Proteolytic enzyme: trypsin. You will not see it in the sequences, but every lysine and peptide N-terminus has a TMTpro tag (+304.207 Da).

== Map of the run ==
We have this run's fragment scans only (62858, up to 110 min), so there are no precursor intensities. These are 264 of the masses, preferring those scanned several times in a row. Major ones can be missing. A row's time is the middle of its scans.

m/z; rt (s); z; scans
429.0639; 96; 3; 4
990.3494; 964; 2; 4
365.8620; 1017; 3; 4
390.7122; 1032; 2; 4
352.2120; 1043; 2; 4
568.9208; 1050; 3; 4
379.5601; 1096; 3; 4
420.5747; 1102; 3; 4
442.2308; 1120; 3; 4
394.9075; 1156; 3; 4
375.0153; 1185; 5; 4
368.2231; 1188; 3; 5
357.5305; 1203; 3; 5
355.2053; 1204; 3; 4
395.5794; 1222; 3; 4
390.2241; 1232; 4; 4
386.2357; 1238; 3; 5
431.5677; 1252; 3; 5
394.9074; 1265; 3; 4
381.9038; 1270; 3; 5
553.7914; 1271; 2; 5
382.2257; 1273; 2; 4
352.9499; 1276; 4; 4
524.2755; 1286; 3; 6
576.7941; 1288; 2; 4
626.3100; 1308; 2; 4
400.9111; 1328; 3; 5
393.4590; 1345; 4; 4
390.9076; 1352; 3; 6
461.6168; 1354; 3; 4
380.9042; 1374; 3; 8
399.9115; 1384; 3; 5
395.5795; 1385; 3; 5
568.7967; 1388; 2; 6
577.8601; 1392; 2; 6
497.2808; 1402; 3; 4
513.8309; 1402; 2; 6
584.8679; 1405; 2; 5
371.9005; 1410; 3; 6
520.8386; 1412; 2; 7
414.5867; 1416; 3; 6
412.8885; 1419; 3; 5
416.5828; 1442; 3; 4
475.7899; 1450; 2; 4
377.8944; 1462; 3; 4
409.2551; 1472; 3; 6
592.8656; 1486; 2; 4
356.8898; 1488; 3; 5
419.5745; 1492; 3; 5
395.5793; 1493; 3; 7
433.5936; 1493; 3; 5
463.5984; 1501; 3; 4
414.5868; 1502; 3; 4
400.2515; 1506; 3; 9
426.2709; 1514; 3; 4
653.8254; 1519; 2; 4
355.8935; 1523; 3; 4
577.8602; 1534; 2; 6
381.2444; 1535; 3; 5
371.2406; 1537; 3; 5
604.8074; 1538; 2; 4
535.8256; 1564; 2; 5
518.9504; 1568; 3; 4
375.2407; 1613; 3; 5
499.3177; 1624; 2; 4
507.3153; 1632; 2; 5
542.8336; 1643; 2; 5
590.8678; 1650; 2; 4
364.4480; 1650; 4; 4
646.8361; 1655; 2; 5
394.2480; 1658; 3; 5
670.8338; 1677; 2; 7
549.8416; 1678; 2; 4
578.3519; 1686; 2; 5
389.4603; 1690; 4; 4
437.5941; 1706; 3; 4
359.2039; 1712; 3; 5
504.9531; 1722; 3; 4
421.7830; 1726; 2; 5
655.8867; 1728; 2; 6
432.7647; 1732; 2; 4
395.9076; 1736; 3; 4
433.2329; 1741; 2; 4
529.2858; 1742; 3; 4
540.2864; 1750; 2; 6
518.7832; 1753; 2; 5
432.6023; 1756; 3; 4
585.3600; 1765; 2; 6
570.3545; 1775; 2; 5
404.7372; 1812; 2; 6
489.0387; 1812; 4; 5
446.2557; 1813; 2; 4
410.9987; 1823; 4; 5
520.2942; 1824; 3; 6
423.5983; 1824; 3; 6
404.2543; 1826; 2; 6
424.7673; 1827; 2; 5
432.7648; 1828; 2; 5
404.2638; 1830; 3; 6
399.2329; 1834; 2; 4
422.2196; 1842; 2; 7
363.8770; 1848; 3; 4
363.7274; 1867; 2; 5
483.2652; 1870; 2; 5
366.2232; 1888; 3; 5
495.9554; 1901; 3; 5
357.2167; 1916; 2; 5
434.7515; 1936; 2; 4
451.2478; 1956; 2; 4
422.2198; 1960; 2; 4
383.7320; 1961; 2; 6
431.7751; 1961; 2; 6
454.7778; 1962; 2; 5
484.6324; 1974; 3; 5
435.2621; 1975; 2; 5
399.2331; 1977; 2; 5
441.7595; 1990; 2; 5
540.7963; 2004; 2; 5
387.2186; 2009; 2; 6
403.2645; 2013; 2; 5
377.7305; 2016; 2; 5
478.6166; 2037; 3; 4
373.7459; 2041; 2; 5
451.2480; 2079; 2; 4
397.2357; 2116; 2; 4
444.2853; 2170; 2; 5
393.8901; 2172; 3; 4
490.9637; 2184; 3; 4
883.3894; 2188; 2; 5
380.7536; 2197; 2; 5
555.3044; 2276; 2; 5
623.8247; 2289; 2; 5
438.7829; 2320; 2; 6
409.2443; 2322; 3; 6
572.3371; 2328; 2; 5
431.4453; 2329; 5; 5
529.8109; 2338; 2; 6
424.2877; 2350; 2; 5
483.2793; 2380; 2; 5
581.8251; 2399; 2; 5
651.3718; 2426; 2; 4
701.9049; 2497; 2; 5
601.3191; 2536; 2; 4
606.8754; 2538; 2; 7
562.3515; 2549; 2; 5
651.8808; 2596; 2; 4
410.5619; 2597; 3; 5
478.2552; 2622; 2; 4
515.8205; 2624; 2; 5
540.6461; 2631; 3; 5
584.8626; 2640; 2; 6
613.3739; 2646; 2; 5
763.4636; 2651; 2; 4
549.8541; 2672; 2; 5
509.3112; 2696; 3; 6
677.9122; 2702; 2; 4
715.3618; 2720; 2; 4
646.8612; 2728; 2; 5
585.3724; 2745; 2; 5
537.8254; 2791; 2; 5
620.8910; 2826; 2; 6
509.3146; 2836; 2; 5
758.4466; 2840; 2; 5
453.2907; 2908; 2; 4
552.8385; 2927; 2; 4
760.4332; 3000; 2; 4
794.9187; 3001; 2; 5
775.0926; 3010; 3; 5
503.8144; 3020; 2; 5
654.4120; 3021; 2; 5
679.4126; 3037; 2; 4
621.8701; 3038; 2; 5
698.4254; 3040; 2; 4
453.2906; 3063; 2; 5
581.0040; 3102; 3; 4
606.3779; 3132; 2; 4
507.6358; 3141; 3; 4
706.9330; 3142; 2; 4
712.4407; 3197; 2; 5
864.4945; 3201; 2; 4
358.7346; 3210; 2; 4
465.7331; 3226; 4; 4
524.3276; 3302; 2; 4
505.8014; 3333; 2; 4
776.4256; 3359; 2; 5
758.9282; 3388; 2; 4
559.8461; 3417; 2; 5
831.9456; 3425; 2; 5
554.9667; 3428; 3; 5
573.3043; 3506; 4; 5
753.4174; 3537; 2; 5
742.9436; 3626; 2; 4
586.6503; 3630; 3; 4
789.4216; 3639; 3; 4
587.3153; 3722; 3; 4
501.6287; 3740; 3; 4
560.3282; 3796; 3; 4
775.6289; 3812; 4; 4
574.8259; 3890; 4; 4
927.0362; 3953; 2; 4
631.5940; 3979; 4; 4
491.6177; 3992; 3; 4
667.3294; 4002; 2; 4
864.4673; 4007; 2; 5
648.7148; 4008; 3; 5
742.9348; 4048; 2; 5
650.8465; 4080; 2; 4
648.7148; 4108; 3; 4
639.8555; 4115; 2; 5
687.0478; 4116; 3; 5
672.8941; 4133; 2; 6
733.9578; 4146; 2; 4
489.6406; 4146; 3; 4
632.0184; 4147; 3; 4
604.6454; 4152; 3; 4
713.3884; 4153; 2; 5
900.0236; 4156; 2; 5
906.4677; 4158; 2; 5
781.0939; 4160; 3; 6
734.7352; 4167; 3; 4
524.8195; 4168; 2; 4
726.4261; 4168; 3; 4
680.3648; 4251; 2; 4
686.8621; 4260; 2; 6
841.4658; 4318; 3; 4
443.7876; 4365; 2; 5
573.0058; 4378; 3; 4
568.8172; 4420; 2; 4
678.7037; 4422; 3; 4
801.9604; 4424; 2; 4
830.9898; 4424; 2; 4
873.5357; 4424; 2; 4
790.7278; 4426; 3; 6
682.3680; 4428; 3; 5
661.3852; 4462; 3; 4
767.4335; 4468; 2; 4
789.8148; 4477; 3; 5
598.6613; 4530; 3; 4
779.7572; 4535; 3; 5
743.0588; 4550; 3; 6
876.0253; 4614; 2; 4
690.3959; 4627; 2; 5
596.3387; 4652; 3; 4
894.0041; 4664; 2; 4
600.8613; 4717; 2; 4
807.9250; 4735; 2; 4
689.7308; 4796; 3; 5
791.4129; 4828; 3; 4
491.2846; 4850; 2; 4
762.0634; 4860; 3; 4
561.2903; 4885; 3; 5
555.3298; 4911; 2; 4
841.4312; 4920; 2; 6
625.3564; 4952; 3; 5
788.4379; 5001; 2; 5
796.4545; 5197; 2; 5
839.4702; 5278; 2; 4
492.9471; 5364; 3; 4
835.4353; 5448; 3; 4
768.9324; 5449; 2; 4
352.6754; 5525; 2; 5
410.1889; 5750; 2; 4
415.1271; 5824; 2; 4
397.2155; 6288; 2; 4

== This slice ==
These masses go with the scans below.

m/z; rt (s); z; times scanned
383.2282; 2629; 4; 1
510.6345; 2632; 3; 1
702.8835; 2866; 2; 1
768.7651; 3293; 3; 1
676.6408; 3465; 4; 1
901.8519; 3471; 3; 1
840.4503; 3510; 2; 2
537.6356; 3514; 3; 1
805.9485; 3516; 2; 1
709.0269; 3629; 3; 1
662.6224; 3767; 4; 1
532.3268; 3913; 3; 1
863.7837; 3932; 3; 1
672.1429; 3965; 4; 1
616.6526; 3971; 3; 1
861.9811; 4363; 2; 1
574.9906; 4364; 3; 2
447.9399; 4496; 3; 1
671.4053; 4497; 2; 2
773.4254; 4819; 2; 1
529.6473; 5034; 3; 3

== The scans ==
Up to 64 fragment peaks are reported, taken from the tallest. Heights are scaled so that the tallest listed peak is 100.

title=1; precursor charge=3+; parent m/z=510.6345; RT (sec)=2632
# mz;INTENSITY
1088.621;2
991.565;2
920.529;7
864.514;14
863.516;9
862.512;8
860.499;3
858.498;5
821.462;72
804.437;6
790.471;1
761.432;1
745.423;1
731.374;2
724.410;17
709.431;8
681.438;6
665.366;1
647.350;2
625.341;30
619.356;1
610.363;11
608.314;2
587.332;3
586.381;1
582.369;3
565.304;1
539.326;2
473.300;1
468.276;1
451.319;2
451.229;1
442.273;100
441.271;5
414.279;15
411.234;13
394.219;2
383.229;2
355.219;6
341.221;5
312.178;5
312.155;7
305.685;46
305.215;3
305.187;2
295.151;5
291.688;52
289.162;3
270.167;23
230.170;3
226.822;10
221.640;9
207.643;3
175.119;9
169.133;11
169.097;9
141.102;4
Likeliest peptide: HPAVPVDVVHR (almost certain)
Assigned peaks: internal PA-CO 141.102, internal PA 169.097, y1 175.119, b1²⁺ 221.640, b2²⁺ 270.167, y2-NH3 295.151, whole tag 305.215, b3²⁺ 305.685, internal PVD 312.155, y2 312.178, b4²⁺ 355.219, y3-NH3 394.219, y7²⁺ 411.234, a1 414.279, b1 442.273, internal DVVH 451.229, b2 539.326, a3 582.369, y5-NH3 608.314, b3 610.363, y5 625.341, internal PVDVVH 647.350, a4 681.438, b4 709.431, y6 724.410, y7-NH3 804.437, y7 821.462, y8 920.529, y9 991.565, y10 1088.621

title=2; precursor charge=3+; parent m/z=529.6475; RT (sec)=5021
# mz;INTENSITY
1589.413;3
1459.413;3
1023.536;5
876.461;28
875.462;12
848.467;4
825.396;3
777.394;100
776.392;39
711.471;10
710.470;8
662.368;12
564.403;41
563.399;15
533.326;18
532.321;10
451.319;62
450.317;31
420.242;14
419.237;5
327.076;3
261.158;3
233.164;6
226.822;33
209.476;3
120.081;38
Likeliest peptide: DLEDVFLK (almost certain)
Assigned peaks: Imm-F 120.081, internal FL-CO 233.164, internal FL 261.158, b1 420.242, y1 451.319, b2 533.326, y2 564.403, b3 662.368, y3 711.471, b4 777.394, a5 848.467, b5 876.461, b6 1023.536

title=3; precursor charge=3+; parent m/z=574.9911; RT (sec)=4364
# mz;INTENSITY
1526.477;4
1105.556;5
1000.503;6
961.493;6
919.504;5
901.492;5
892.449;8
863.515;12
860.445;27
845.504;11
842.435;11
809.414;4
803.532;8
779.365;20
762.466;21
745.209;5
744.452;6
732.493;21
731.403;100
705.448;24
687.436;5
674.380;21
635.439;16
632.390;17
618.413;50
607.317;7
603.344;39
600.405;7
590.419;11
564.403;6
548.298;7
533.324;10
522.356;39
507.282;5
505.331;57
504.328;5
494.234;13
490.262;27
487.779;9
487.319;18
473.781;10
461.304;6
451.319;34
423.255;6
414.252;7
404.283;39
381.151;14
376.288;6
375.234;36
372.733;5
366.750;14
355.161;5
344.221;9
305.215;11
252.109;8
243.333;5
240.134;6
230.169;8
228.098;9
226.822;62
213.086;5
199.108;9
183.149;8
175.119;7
Likeliest peptide: VTLSGTEGALDSLR (almost certain)
Assigned peaks: y1 175.119, whole tag 305.215, y3 375.234, a1 376.288, b1 404.283, b2-H2O 487.319, y4 490.262, b2 505.331, a3 590.419, b3-H2O 600.405, y5 603.344, b3 618.413, y6 674.380, b4-H2O 687.436, b4 705.448, y7 731.403, b5-H2O 744.452, b5 762.466, y8-H2O 842.435, b6-H2O 845.504, y8 860.445, b6 863.515, y9 961.493, y10-H2O 1000.503, y11 1105.556
Probably mixed in: DLVESAPAALK (3+, m/z 574.68): y1 451.319, b2 533.324, y2 564.403, b3 632.390, y3 635.439, y5 803.532, b6 919.504

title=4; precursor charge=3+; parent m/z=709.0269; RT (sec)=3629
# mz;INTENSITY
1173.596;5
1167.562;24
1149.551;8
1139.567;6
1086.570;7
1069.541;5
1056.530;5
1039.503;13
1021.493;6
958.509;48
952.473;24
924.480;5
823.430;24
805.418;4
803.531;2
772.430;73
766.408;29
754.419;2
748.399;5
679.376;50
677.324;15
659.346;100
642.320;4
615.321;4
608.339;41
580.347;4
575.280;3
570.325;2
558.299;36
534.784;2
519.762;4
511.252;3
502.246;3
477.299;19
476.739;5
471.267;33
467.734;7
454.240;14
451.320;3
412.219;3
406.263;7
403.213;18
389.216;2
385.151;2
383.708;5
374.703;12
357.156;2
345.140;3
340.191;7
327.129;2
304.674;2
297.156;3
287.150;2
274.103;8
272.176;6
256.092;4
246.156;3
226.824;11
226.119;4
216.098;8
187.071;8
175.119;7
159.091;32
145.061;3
Likeliest peptide: TAMASGESQWITSPQAR (almost certain)
Assigned peaks: internal SG 145.061, Imm-W 159.091, y1 175.119, internal GE 187.071, internal SQ 216.098, internal PQ 226.119, y2 246.156, internal SGE-H2O 256.092, internal SGE 274.103, internal PQA 297.156, internal ESQ-H2O 327.129, internal ESQ 345.140, b1 406.263, y4-NH3 454.240, y4 471.267, b2 477.299, y9-H2O²⁺ 534.784, y5 558.299, a3 580.347, b3 608.339, y6-NH3 642.320, y6 659.346, b4 679.376, b5-H2O 748.399, y7-H2O 754.419, b5 766.408, y7 772.430, b6-H2O 805.418, b6 823.430, a7 924.480, b7 952.473, y8 958.509, b8-H2O 1021.493, b8 1039.503, y9-NH3 1069.541, y9 1086.570, a9 1139.567, b9-H2O 1149.551, b9 1167.562, y10 1173.596

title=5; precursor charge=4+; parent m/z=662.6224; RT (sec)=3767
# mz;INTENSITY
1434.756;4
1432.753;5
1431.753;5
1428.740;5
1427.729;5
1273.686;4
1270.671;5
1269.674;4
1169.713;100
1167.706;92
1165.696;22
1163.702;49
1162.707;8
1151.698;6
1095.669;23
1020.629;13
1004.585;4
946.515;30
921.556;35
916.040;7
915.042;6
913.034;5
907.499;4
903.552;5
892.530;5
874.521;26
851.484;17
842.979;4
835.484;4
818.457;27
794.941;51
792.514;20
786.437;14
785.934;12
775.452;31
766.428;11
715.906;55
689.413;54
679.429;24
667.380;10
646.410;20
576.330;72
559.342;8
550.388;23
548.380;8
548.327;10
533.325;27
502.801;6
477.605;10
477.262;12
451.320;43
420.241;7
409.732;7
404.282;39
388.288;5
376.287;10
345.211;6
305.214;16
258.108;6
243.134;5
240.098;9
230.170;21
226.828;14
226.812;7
Likeliest peptide: DGVIEQIGTPSEIYHRPK (almost certain)
Assigned peaks: whole tag 305.214, b1 420.241, y1 451.320, b2 477.262, y9³⁺ 477.605, y5²⁺ 502.801, y6²⁺ 559.342, b3 576.330, y8²⁺ 667.380, b4 689.413, y9²⁺ 715.906, y10²⁺ 766.428, y11-H2O²⁺ 785.934, y11-H2O²⁺+i 786.437, y11²⁺ 794.941, b5 818.457, y12²⁺ 851.484, b6 946.515, y5 1004.585

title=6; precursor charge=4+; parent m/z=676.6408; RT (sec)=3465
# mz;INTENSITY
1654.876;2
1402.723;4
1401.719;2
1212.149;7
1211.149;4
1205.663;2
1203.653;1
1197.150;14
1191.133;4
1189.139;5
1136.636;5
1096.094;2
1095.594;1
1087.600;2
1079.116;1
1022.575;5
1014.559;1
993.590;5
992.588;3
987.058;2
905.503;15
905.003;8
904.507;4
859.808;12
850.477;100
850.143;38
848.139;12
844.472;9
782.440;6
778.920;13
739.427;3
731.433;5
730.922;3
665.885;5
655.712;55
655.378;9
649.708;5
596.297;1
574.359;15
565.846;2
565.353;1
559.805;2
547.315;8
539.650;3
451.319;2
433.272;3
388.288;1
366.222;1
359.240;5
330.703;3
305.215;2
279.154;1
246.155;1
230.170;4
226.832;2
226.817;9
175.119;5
Likeliest peptide: QNLAQVERTPDQVKEIAR (almost certain)
Assigned peaks: y1 175.119, y2 246.155, whole tag 305.215, y3 359.240, b1 433.272, y11³⁺ 539.650, b2 547.315, y7-H2O²⁺ 565.353, y7-NH3²⁺ 565.846, y7²⁺ 574.359, y10²⁺ 730.922, b4 731.433, b14³⁺ 739.427, b11²⁺ 778.920, b15³⁺ 782.440, y14²⁺ 987.058, y15²⁺ 1022.575, y16²⁺ 1079.116, b7 1087.600

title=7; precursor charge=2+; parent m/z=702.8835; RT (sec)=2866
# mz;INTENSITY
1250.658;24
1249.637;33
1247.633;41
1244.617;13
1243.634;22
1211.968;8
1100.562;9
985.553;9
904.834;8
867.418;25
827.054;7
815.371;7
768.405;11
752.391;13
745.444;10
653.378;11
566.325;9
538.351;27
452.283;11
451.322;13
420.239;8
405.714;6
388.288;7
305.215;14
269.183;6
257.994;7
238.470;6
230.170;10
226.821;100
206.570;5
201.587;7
Likeliest peptide: FNADDSK (almost certain)
Assigned peaks: whole tag 305.215, y1 451.322, b1 452.283, y2 538.351, b2 566.325, y3 653.378, b4 752.391, y4 768.405, b5 867.418

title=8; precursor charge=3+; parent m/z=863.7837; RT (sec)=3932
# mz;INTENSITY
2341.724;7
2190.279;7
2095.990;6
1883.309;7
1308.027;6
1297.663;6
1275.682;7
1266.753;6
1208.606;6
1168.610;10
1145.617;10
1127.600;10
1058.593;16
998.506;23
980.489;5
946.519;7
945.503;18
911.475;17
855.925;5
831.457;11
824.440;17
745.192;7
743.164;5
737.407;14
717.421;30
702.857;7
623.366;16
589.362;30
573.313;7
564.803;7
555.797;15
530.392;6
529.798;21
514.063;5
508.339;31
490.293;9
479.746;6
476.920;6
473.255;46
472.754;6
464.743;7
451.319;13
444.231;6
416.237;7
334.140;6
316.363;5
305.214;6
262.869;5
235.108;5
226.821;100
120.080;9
Likeliest peptide: QGVQNNLSFEGLSSSNDGK (almost certain)
Assigned peaks: Imm-F 120.080, internal SF 235.108, whole tag 305.214, internal FEG 334.140, y1 451.319, b2 490.293, y2 508.339, b3 589.362, y3 623.366, b4 717.421, y4 737.407, y5 824.440, b5 831.457, y6 911.475, b6 945.503, y7-H2O 980.489, y7 998.506, b7 1058.593, b8-H2O 1127.600, b8 1145.617, y9 1168.610, y10 1297.663

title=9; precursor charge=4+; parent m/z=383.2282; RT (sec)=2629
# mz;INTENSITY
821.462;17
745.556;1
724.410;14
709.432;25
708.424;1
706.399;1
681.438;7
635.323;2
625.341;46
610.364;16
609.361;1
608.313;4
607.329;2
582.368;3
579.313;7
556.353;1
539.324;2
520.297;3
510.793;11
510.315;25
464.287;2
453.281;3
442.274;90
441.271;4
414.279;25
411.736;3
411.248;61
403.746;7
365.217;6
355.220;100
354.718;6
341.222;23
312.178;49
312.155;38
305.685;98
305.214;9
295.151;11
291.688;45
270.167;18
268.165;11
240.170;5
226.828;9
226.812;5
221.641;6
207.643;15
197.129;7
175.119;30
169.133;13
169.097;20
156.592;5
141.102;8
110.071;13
The same neutral mass as scan 1, in a different charge state and at about the same time. Shared peaks include that scan's b3²⁺, b4, b4²⁺, y1, y2, y5, y6 and y7.
Likeliest peptide: HPAVPVDVVHR (almost certain)
Assigned peaks: Imm-H 110.071, internal PA-CO 141.102, y2²⁺ 156.592, internal PA 169.097, internal VP-CO 169.133, y1 175.119, internal VP 197.129, b1²⁺ 221.641, internal PAV 268.165, b2²⁺ 270.167, y2-NH3 295.151, whole tag 305.214, b3²⁺ 305.685, internal PVD 312.155, y2 312.178, b4²⁺ 355.220, internal PAVP 365.217, b5²⁺ 403.746, y3 411.248, a1 414.279, b1 442.274, b6²⁺ 453.281, internal PAVPV 464.287, y4 510.315, b7²⁺ 510.793, b2 539.324, internal PAVPVD 579.313, a3 582.368, y5-H2O 607.329, y5-NH3 608.313, b3 610.364, y5 625.341, a4 681.438, y6-H2O 706.399, b4 709.432, y6 724.410, y7 821.462

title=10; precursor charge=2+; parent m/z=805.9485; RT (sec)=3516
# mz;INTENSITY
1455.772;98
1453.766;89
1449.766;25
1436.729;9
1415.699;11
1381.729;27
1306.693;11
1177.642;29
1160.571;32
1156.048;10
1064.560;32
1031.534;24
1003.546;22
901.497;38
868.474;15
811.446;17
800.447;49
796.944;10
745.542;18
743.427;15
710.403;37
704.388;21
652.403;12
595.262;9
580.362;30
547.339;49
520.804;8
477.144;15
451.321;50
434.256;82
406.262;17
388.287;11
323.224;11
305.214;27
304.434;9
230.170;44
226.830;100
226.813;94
Likeliest peptide: Q(deam)LYTGYEK (almost certain)
Assigned peaks: whole tag 305.214, a1 406.262, b1 434.256, y1 451.321, b2 547.339, y2 580.362, b3 710.403, y3 743.427, prec-H2O²⁺ 796.944, y4 800.447, b4 811.446, b5 868.474, y5 901.497, a6 1003.546, b6 1031.534, y6 1064.560, b7 1160.571, y7 1177.642

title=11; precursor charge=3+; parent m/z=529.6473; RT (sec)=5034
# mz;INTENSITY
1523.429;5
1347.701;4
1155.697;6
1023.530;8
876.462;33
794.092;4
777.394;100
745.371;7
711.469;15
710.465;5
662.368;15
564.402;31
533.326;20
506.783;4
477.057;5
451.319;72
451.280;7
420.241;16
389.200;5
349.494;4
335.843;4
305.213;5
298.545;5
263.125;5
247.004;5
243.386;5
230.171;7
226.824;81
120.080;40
The same precursor as scan 2 and at about the same time. The peaks in common include that scan's b2, b3, b4, b5, b6, y1, y2 and y3.
Likeliest peptide: DLEDVFLK (almost certain)
Assigned peaks: Imm-F 120.080, whole tag 305.213, b1 420.241, y1 451.319, b2 533.326, y2 564.402, b3 662.368, y3 711.469, b4 777.394, b5 876.462, b6 1023.530

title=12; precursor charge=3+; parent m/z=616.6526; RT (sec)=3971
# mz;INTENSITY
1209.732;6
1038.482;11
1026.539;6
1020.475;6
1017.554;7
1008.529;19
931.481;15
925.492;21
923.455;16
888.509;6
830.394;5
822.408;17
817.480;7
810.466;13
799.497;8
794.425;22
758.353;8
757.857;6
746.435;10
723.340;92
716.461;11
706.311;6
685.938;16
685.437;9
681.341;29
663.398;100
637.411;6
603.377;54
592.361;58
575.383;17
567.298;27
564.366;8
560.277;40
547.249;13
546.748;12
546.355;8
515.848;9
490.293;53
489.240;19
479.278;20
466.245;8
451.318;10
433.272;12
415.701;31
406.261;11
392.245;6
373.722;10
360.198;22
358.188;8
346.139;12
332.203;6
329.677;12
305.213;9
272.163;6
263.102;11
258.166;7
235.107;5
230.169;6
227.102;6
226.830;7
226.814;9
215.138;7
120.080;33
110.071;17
Likeliest peptide: SSLAFDTVYAEGQR (almost certain)
Assigned peaks: Imm-F 120.080, internal YA 235.107, internal FD 263.102, whole tag 305.213, y3 360.198, b1 392.245, b2 479.278, y4 489.240, y5 560.277, a3 564.366, b3 592.361, b4 663.398, y6-NH3 706.311, y6 723.340, b5 810.466, y7 822.408, y8 923.455, b6 925.492, b7-H2O 1008.529, y9-H2O 1020.475, b7 1026.539, y9 1038.482
Probably mixed in: QGLITLQDDELHINPAHSR (4+, m/z 616.08): b2 490.293, y5 567.298, b3 603.377, y6 681.341, b4 716.461, y7 794.425, y8 931.481

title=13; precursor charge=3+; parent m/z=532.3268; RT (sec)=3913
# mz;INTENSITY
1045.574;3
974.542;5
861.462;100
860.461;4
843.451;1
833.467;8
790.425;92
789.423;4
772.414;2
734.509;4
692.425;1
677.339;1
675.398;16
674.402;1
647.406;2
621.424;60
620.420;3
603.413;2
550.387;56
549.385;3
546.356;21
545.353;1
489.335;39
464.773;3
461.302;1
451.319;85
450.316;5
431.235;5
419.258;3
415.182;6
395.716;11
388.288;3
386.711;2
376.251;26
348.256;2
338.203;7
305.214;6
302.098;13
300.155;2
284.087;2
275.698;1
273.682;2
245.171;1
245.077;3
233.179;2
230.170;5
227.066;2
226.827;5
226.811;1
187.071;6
Likeliest peptide: ALGEDAIAVK (almost certain)
Assigned peaks: internal GE 187.071, internal ED-H2O 227.066, internal ED 245.077, y2²⁺ 275.698, internal GED-H2O 284.087, internal LGE 300.155, internal GED 302.098, whole tag 305.214, a1 348.256, b1 376.251, internal LGED 415.182, y1 451.319, b2 489.335, b3 546.356, y2 550.387, y3-H2O 603.413, y3 621.424, a4 647.406, b4 675.398, y4 734.509, b5-H2O 772.414, b5 790.425, a6 833.467, b6-H2O 843.451, b6 861.462, b7 974.542, b8 1045.574

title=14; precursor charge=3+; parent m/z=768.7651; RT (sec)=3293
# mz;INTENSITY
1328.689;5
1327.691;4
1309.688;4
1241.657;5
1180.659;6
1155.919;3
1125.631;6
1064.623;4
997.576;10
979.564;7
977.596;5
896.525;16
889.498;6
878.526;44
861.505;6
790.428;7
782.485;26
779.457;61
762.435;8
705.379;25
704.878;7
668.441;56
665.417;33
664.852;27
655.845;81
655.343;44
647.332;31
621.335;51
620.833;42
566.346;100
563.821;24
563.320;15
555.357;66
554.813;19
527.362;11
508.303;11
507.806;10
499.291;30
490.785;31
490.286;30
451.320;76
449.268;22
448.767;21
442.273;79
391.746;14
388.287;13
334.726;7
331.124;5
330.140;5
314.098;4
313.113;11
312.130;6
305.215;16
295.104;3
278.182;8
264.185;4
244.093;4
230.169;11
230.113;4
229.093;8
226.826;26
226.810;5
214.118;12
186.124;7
Likeliest peptide: HIINNTQDSVVNVDK (almost certain)
Assigned peaks: internal VN-CO 186.124, internal VN 214.118, internal NN 229.093, internal TQ 230.113, internal QD 244.093, b2²⁺ 278.182, whole tag 305.215, internal NNT-H2O 312.130, internal QDS-H2O 313.113, internal NNT 330.140, internal QDS 331.124, b3²⁺ 334.726, b4²⁺ 391.746, b1 442.273, b5²⁺ 448.767, b5²⁺+i 449.268, y1 451.320, b6-H2O²⁺ 490.286, b6-H2O²⁺+i 490.785, b6²⁺ 499.291, a2 527.362, b7-NH3²⁺ 554.813, b2 555.357, b7²⁺ 563.320, y2 566.346, b8²⁺ 620.833, b8²⁺+i 621.335, b9-H2O²⁺ 655.343, y3 665.417, b3 668.441, y10²⁺ 704.878, y4-NH3 762.435, y4 779.457, b4 782.485, y5-NH3 861.505, y5 878.526, b5 896.525, y6 977.596, b6-H2O 979.564, b6 997.576, y7 1064.623, b7 1125.631, b9-H2O 1309.688, b9 1327.691, b9+i 1328.689

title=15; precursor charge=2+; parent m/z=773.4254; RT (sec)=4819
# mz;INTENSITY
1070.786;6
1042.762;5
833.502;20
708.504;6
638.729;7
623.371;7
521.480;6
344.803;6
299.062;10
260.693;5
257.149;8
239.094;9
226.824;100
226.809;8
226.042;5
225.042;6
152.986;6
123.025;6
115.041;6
Likeliest peptide: no confident match

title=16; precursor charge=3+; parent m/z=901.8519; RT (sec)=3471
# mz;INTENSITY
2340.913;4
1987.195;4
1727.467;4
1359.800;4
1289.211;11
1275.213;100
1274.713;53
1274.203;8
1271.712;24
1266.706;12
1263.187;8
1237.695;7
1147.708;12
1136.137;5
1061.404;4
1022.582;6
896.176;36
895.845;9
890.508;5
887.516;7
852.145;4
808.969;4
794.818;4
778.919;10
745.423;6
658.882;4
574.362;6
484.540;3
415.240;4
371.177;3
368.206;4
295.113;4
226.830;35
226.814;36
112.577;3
Same neutral mass as scan 6, at another charge and at about the same time. Recurring here: that scan's b11²⁺, y7²⁺ and y15²⁺.
Likeliest peptide: QNLAQVERTPDQVKEIAR (highly likely)
Assigned peaks: y7²⁺ 574.362, b11²⁺ 778.919, y11²⁺ 808.969, prec-H2O³⁺ 895.845, prec-NH3³⁺ 896.176, y15²⁺ 1022.582, y17²⁺ 1136.137, y7 1147.708, y9 1359.800

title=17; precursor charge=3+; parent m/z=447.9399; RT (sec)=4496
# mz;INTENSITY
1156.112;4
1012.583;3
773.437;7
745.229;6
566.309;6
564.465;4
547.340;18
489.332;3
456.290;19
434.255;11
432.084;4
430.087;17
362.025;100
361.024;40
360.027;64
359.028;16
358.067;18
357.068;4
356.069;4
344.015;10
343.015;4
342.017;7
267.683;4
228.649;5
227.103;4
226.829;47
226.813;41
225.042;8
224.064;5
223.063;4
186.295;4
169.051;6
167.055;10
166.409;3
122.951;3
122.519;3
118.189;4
Likeliest peptide: ELPELPIAR (highly likely)
Assigned peaks: y4²⁺ 228.649, b1 434.255, y4 456.290, b2 547.340, b4 773.437

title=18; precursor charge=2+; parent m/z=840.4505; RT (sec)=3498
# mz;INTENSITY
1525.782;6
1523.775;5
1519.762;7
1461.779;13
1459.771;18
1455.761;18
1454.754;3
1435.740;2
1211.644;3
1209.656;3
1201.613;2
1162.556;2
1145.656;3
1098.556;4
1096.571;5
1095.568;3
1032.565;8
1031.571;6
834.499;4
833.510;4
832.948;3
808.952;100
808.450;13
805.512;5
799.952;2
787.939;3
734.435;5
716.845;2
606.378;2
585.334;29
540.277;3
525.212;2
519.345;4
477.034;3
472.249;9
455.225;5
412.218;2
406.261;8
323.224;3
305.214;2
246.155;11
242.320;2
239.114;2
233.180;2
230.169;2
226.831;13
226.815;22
Likeliest peptide: TLSQVM(ox)DIPEAR (almost certain)
Assigned peaks: y2 246.155, whole tag 305.214, b1 406.261, y4-NH3 455.225, y4 472.249, b2 519.345, y5 585.334, b3 606.378, b4 734.435, a5 805.512, prec-CH4SO²⁺ 808.450, b5 833.510, b7-CH4SO 1031.571, b7 1095.568

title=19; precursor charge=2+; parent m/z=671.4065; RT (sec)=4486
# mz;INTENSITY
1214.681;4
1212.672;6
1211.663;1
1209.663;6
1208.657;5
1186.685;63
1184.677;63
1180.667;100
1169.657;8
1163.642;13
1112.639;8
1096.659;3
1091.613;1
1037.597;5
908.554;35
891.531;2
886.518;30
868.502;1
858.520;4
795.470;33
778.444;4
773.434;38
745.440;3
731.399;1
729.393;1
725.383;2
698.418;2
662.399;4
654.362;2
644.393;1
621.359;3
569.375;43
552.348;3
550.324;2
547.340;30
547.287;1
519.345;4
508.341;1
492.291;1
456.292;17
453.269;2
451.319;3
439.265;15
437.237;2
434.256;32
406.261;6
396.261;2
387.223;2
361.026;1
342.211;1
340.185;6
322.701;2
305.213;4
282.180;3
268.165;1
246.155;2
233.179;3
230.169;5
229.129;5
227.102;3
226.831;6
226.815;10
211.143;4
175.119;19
The same neutral mass as scan 17, at another charge and at about the same time. Recurring here: that scan's b1, b2, b4 and y4.
Likeliest peptide: ELPELPIAR (almost certain)
Assigned peaks: y1 175.119, internal LP 211.143, internal PE 227.102, y2-NH3 229.129, y2 246.155, internal PIA 282.180, whole tag 305.213, internal LPE 340.185, y3-NH3 342.211, a1 406.261, b1 434.256, internal PELP 437.237, y4-NH3 439.265, internal LPEL 453.269, y4 456.292, a2 519.345, b2 547.340, internal PELPI 550.324, y5-NH3 552.348, y5 569.375, internal PELPIA 621.359, b3 644.393, prec-H2O²⁺ 662.399, y6 698.418, a4 745.440, b4 773.434, y7-NH3 778.444, y7 795.470, a5 858.520, b5-H2O 868.502, b5 886.518, y8-NH3 891.531, y8 908.554, b7 1096.659

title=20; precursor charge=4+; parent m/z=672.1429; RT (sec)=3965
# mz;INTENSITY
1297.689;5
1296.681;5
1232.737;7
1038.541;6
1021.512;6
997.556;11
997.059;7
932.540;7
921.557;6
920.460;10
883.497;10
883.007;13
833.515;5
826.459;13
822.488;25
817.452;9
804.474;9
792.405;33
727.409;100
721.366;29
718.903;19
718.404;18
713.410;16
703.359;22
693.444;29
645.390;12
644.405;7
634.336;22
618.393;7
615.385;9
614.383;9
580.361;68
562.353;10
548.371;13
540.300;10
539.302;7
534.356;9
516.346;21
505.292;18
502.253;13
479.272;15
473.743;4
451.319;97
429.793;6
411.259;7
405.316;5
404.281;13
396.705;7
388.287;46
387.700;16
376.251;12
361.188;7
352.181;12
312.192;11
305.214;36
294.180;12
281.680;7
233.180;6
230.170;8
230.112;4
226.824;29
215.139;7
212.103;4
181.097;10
Likeliest peptide: AEESAQTKPTLVELEK (almost certain)
Assigned peaks: internal QT-H2O 212.103, internal TL 215.139, internal QT 230.112, y2-H2O²⁺ 281.680, internal PTL-H2O 294.180, whole tag 305.214, internal PTL 312.192, b1 376.251, internal PTLV 411.259, y1 451.319, b2 505.292, internal TK-H2O 516.346, internal TK 534.356, internal PTLVE 540.300, y2-H2O 562.353, y2 580.361, b3 634.336, y3 693.444, b4-H2O 703.359, b8-H2O²⁺ 718.404, b8-NH3²⁺ 718.903, b4 721.366, b8²⁺ 727.409, b5 792.405, y4-H2O 804.474, b10-H2O²⁺ 817.452, y4 822.488, b10²⁺ 826.459, b11²⁺ 883.007, b6 920.460, y5 921.557, b12²⁺ 932.540, b13²⁺ 997.059, b13²⁺+i 997.556, b7 1021.512, y8 1232.737

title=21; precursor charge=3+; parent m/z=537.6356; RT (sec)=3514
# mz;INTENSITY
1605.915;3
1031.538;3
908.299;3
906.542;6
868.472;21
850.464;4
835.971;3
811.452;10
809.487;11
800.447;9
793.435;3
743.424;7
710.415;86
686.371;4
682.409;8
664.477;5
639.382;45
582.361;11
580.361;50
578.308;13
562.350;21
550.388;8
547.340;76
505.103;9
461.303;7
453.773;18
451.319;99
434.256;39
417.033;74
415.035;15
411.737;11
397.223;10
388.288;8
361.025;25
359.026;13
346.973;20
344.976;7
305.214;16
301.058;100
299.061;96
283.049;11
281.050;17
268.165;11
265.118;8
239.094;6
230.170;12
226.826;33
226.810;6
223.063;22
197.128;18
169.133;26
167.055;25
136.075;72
The same neutral mass as scan 10, at another charge and at about the same time. The peaks in common include scan 10's b2, b4, b5, b6, y1, y2, y3 and y4.
Likeliest peptide: Q(deam)LYTGYEK (almost certain)
Assigned peaks: Imm-Y 136.075, internal YT 265.118, whole tag 305.214, b1 434.256, y1 451.319, b2 547.340, y2-H2O 562.350, y2 580.361, a3 682.409, y3 743.424, b4-H2O 793.435, y4 800.447, b4 811.452, b5-H2O 850.464, b5 868.472, b6 1031.538

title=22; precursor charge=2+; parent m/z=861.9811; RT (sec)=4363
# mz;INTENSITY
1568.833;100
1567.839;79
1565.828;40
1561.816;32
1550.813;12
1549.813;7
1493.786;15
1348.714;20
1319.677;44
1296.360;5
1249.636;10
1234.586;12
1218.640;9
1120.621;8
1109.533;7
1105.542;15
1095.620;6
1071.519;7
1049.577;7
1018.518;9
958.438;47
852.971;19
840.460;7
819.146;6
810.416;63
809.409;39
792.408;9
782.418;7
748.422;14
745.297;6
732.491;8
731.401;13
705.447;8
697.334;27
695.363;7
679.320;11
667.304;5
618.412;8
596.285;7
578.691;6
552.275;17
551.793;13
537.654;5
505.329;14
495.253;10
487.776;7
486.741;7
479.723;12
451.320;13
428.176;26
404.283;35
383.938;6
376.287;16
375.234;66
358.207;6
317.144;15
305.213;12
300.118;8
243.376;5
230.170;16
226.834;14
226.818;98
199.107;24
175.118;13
The same neutral mass as scan 3, at another charge and at about the same time. The peaks in common include that scan's b1, b2, b3, b4, y1, y3, y7 and y11.
Likeliest peptide: VTLSGTEGALDSLR (almost certain)
Assigned peaks: y1 175.118, whole tag 305.213, y3-NH3 358.207, y3 375.234, a1 376.287, b1 404.283, b2 505.329, b3 618.412, b4 705.447, y7 731.401, prec-H2O²⁺ 852.971, y10 1018.518, b8 1049.577, y11 1105.542, b9 1120.621, y12 1218.640, y13 1319.677, b11 1348.714

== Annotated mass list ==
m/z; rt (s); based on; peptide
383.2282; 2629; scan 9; HPAVPVDVVHR
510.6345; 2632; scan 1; HPAVPVDVVHR
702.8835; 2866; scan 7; FNADDSK
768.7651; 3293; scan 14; HIINNTQDSVVNVDK
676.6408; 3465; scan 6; QNLAQVERTPDQVKEIAR
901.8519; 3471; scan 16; QNLAQVERTPDQVKEIAR
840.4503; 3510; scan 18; TLSQVM(ox)DIPEAR
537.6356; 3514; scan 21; Q(deam)LYTGYEK
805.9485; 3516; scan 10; Q(deam)LYTGYEK
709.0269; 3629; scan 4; TAMASGESQWITSPQAR
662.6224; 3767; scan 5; DGVIEQIGTPSEIYHRPK
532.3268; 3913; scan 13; ALGEDAIAVK
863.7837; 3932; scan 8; QGVQNNLSFEGLSSSNDGK
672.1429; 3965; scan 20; AEESAQTKPTLVELEK
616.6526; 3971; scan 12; SSLAFDTVYAEGQR
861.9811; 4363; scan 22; VTLSGTEGALDSLR
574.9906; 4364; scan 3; VTLSGTEGALDSLR
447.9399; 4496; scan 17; ELPELPIAR
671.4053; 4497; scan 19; ELPELPIAR
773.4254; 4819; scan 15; unassigned
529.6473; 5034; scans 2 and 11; DLEDVFLK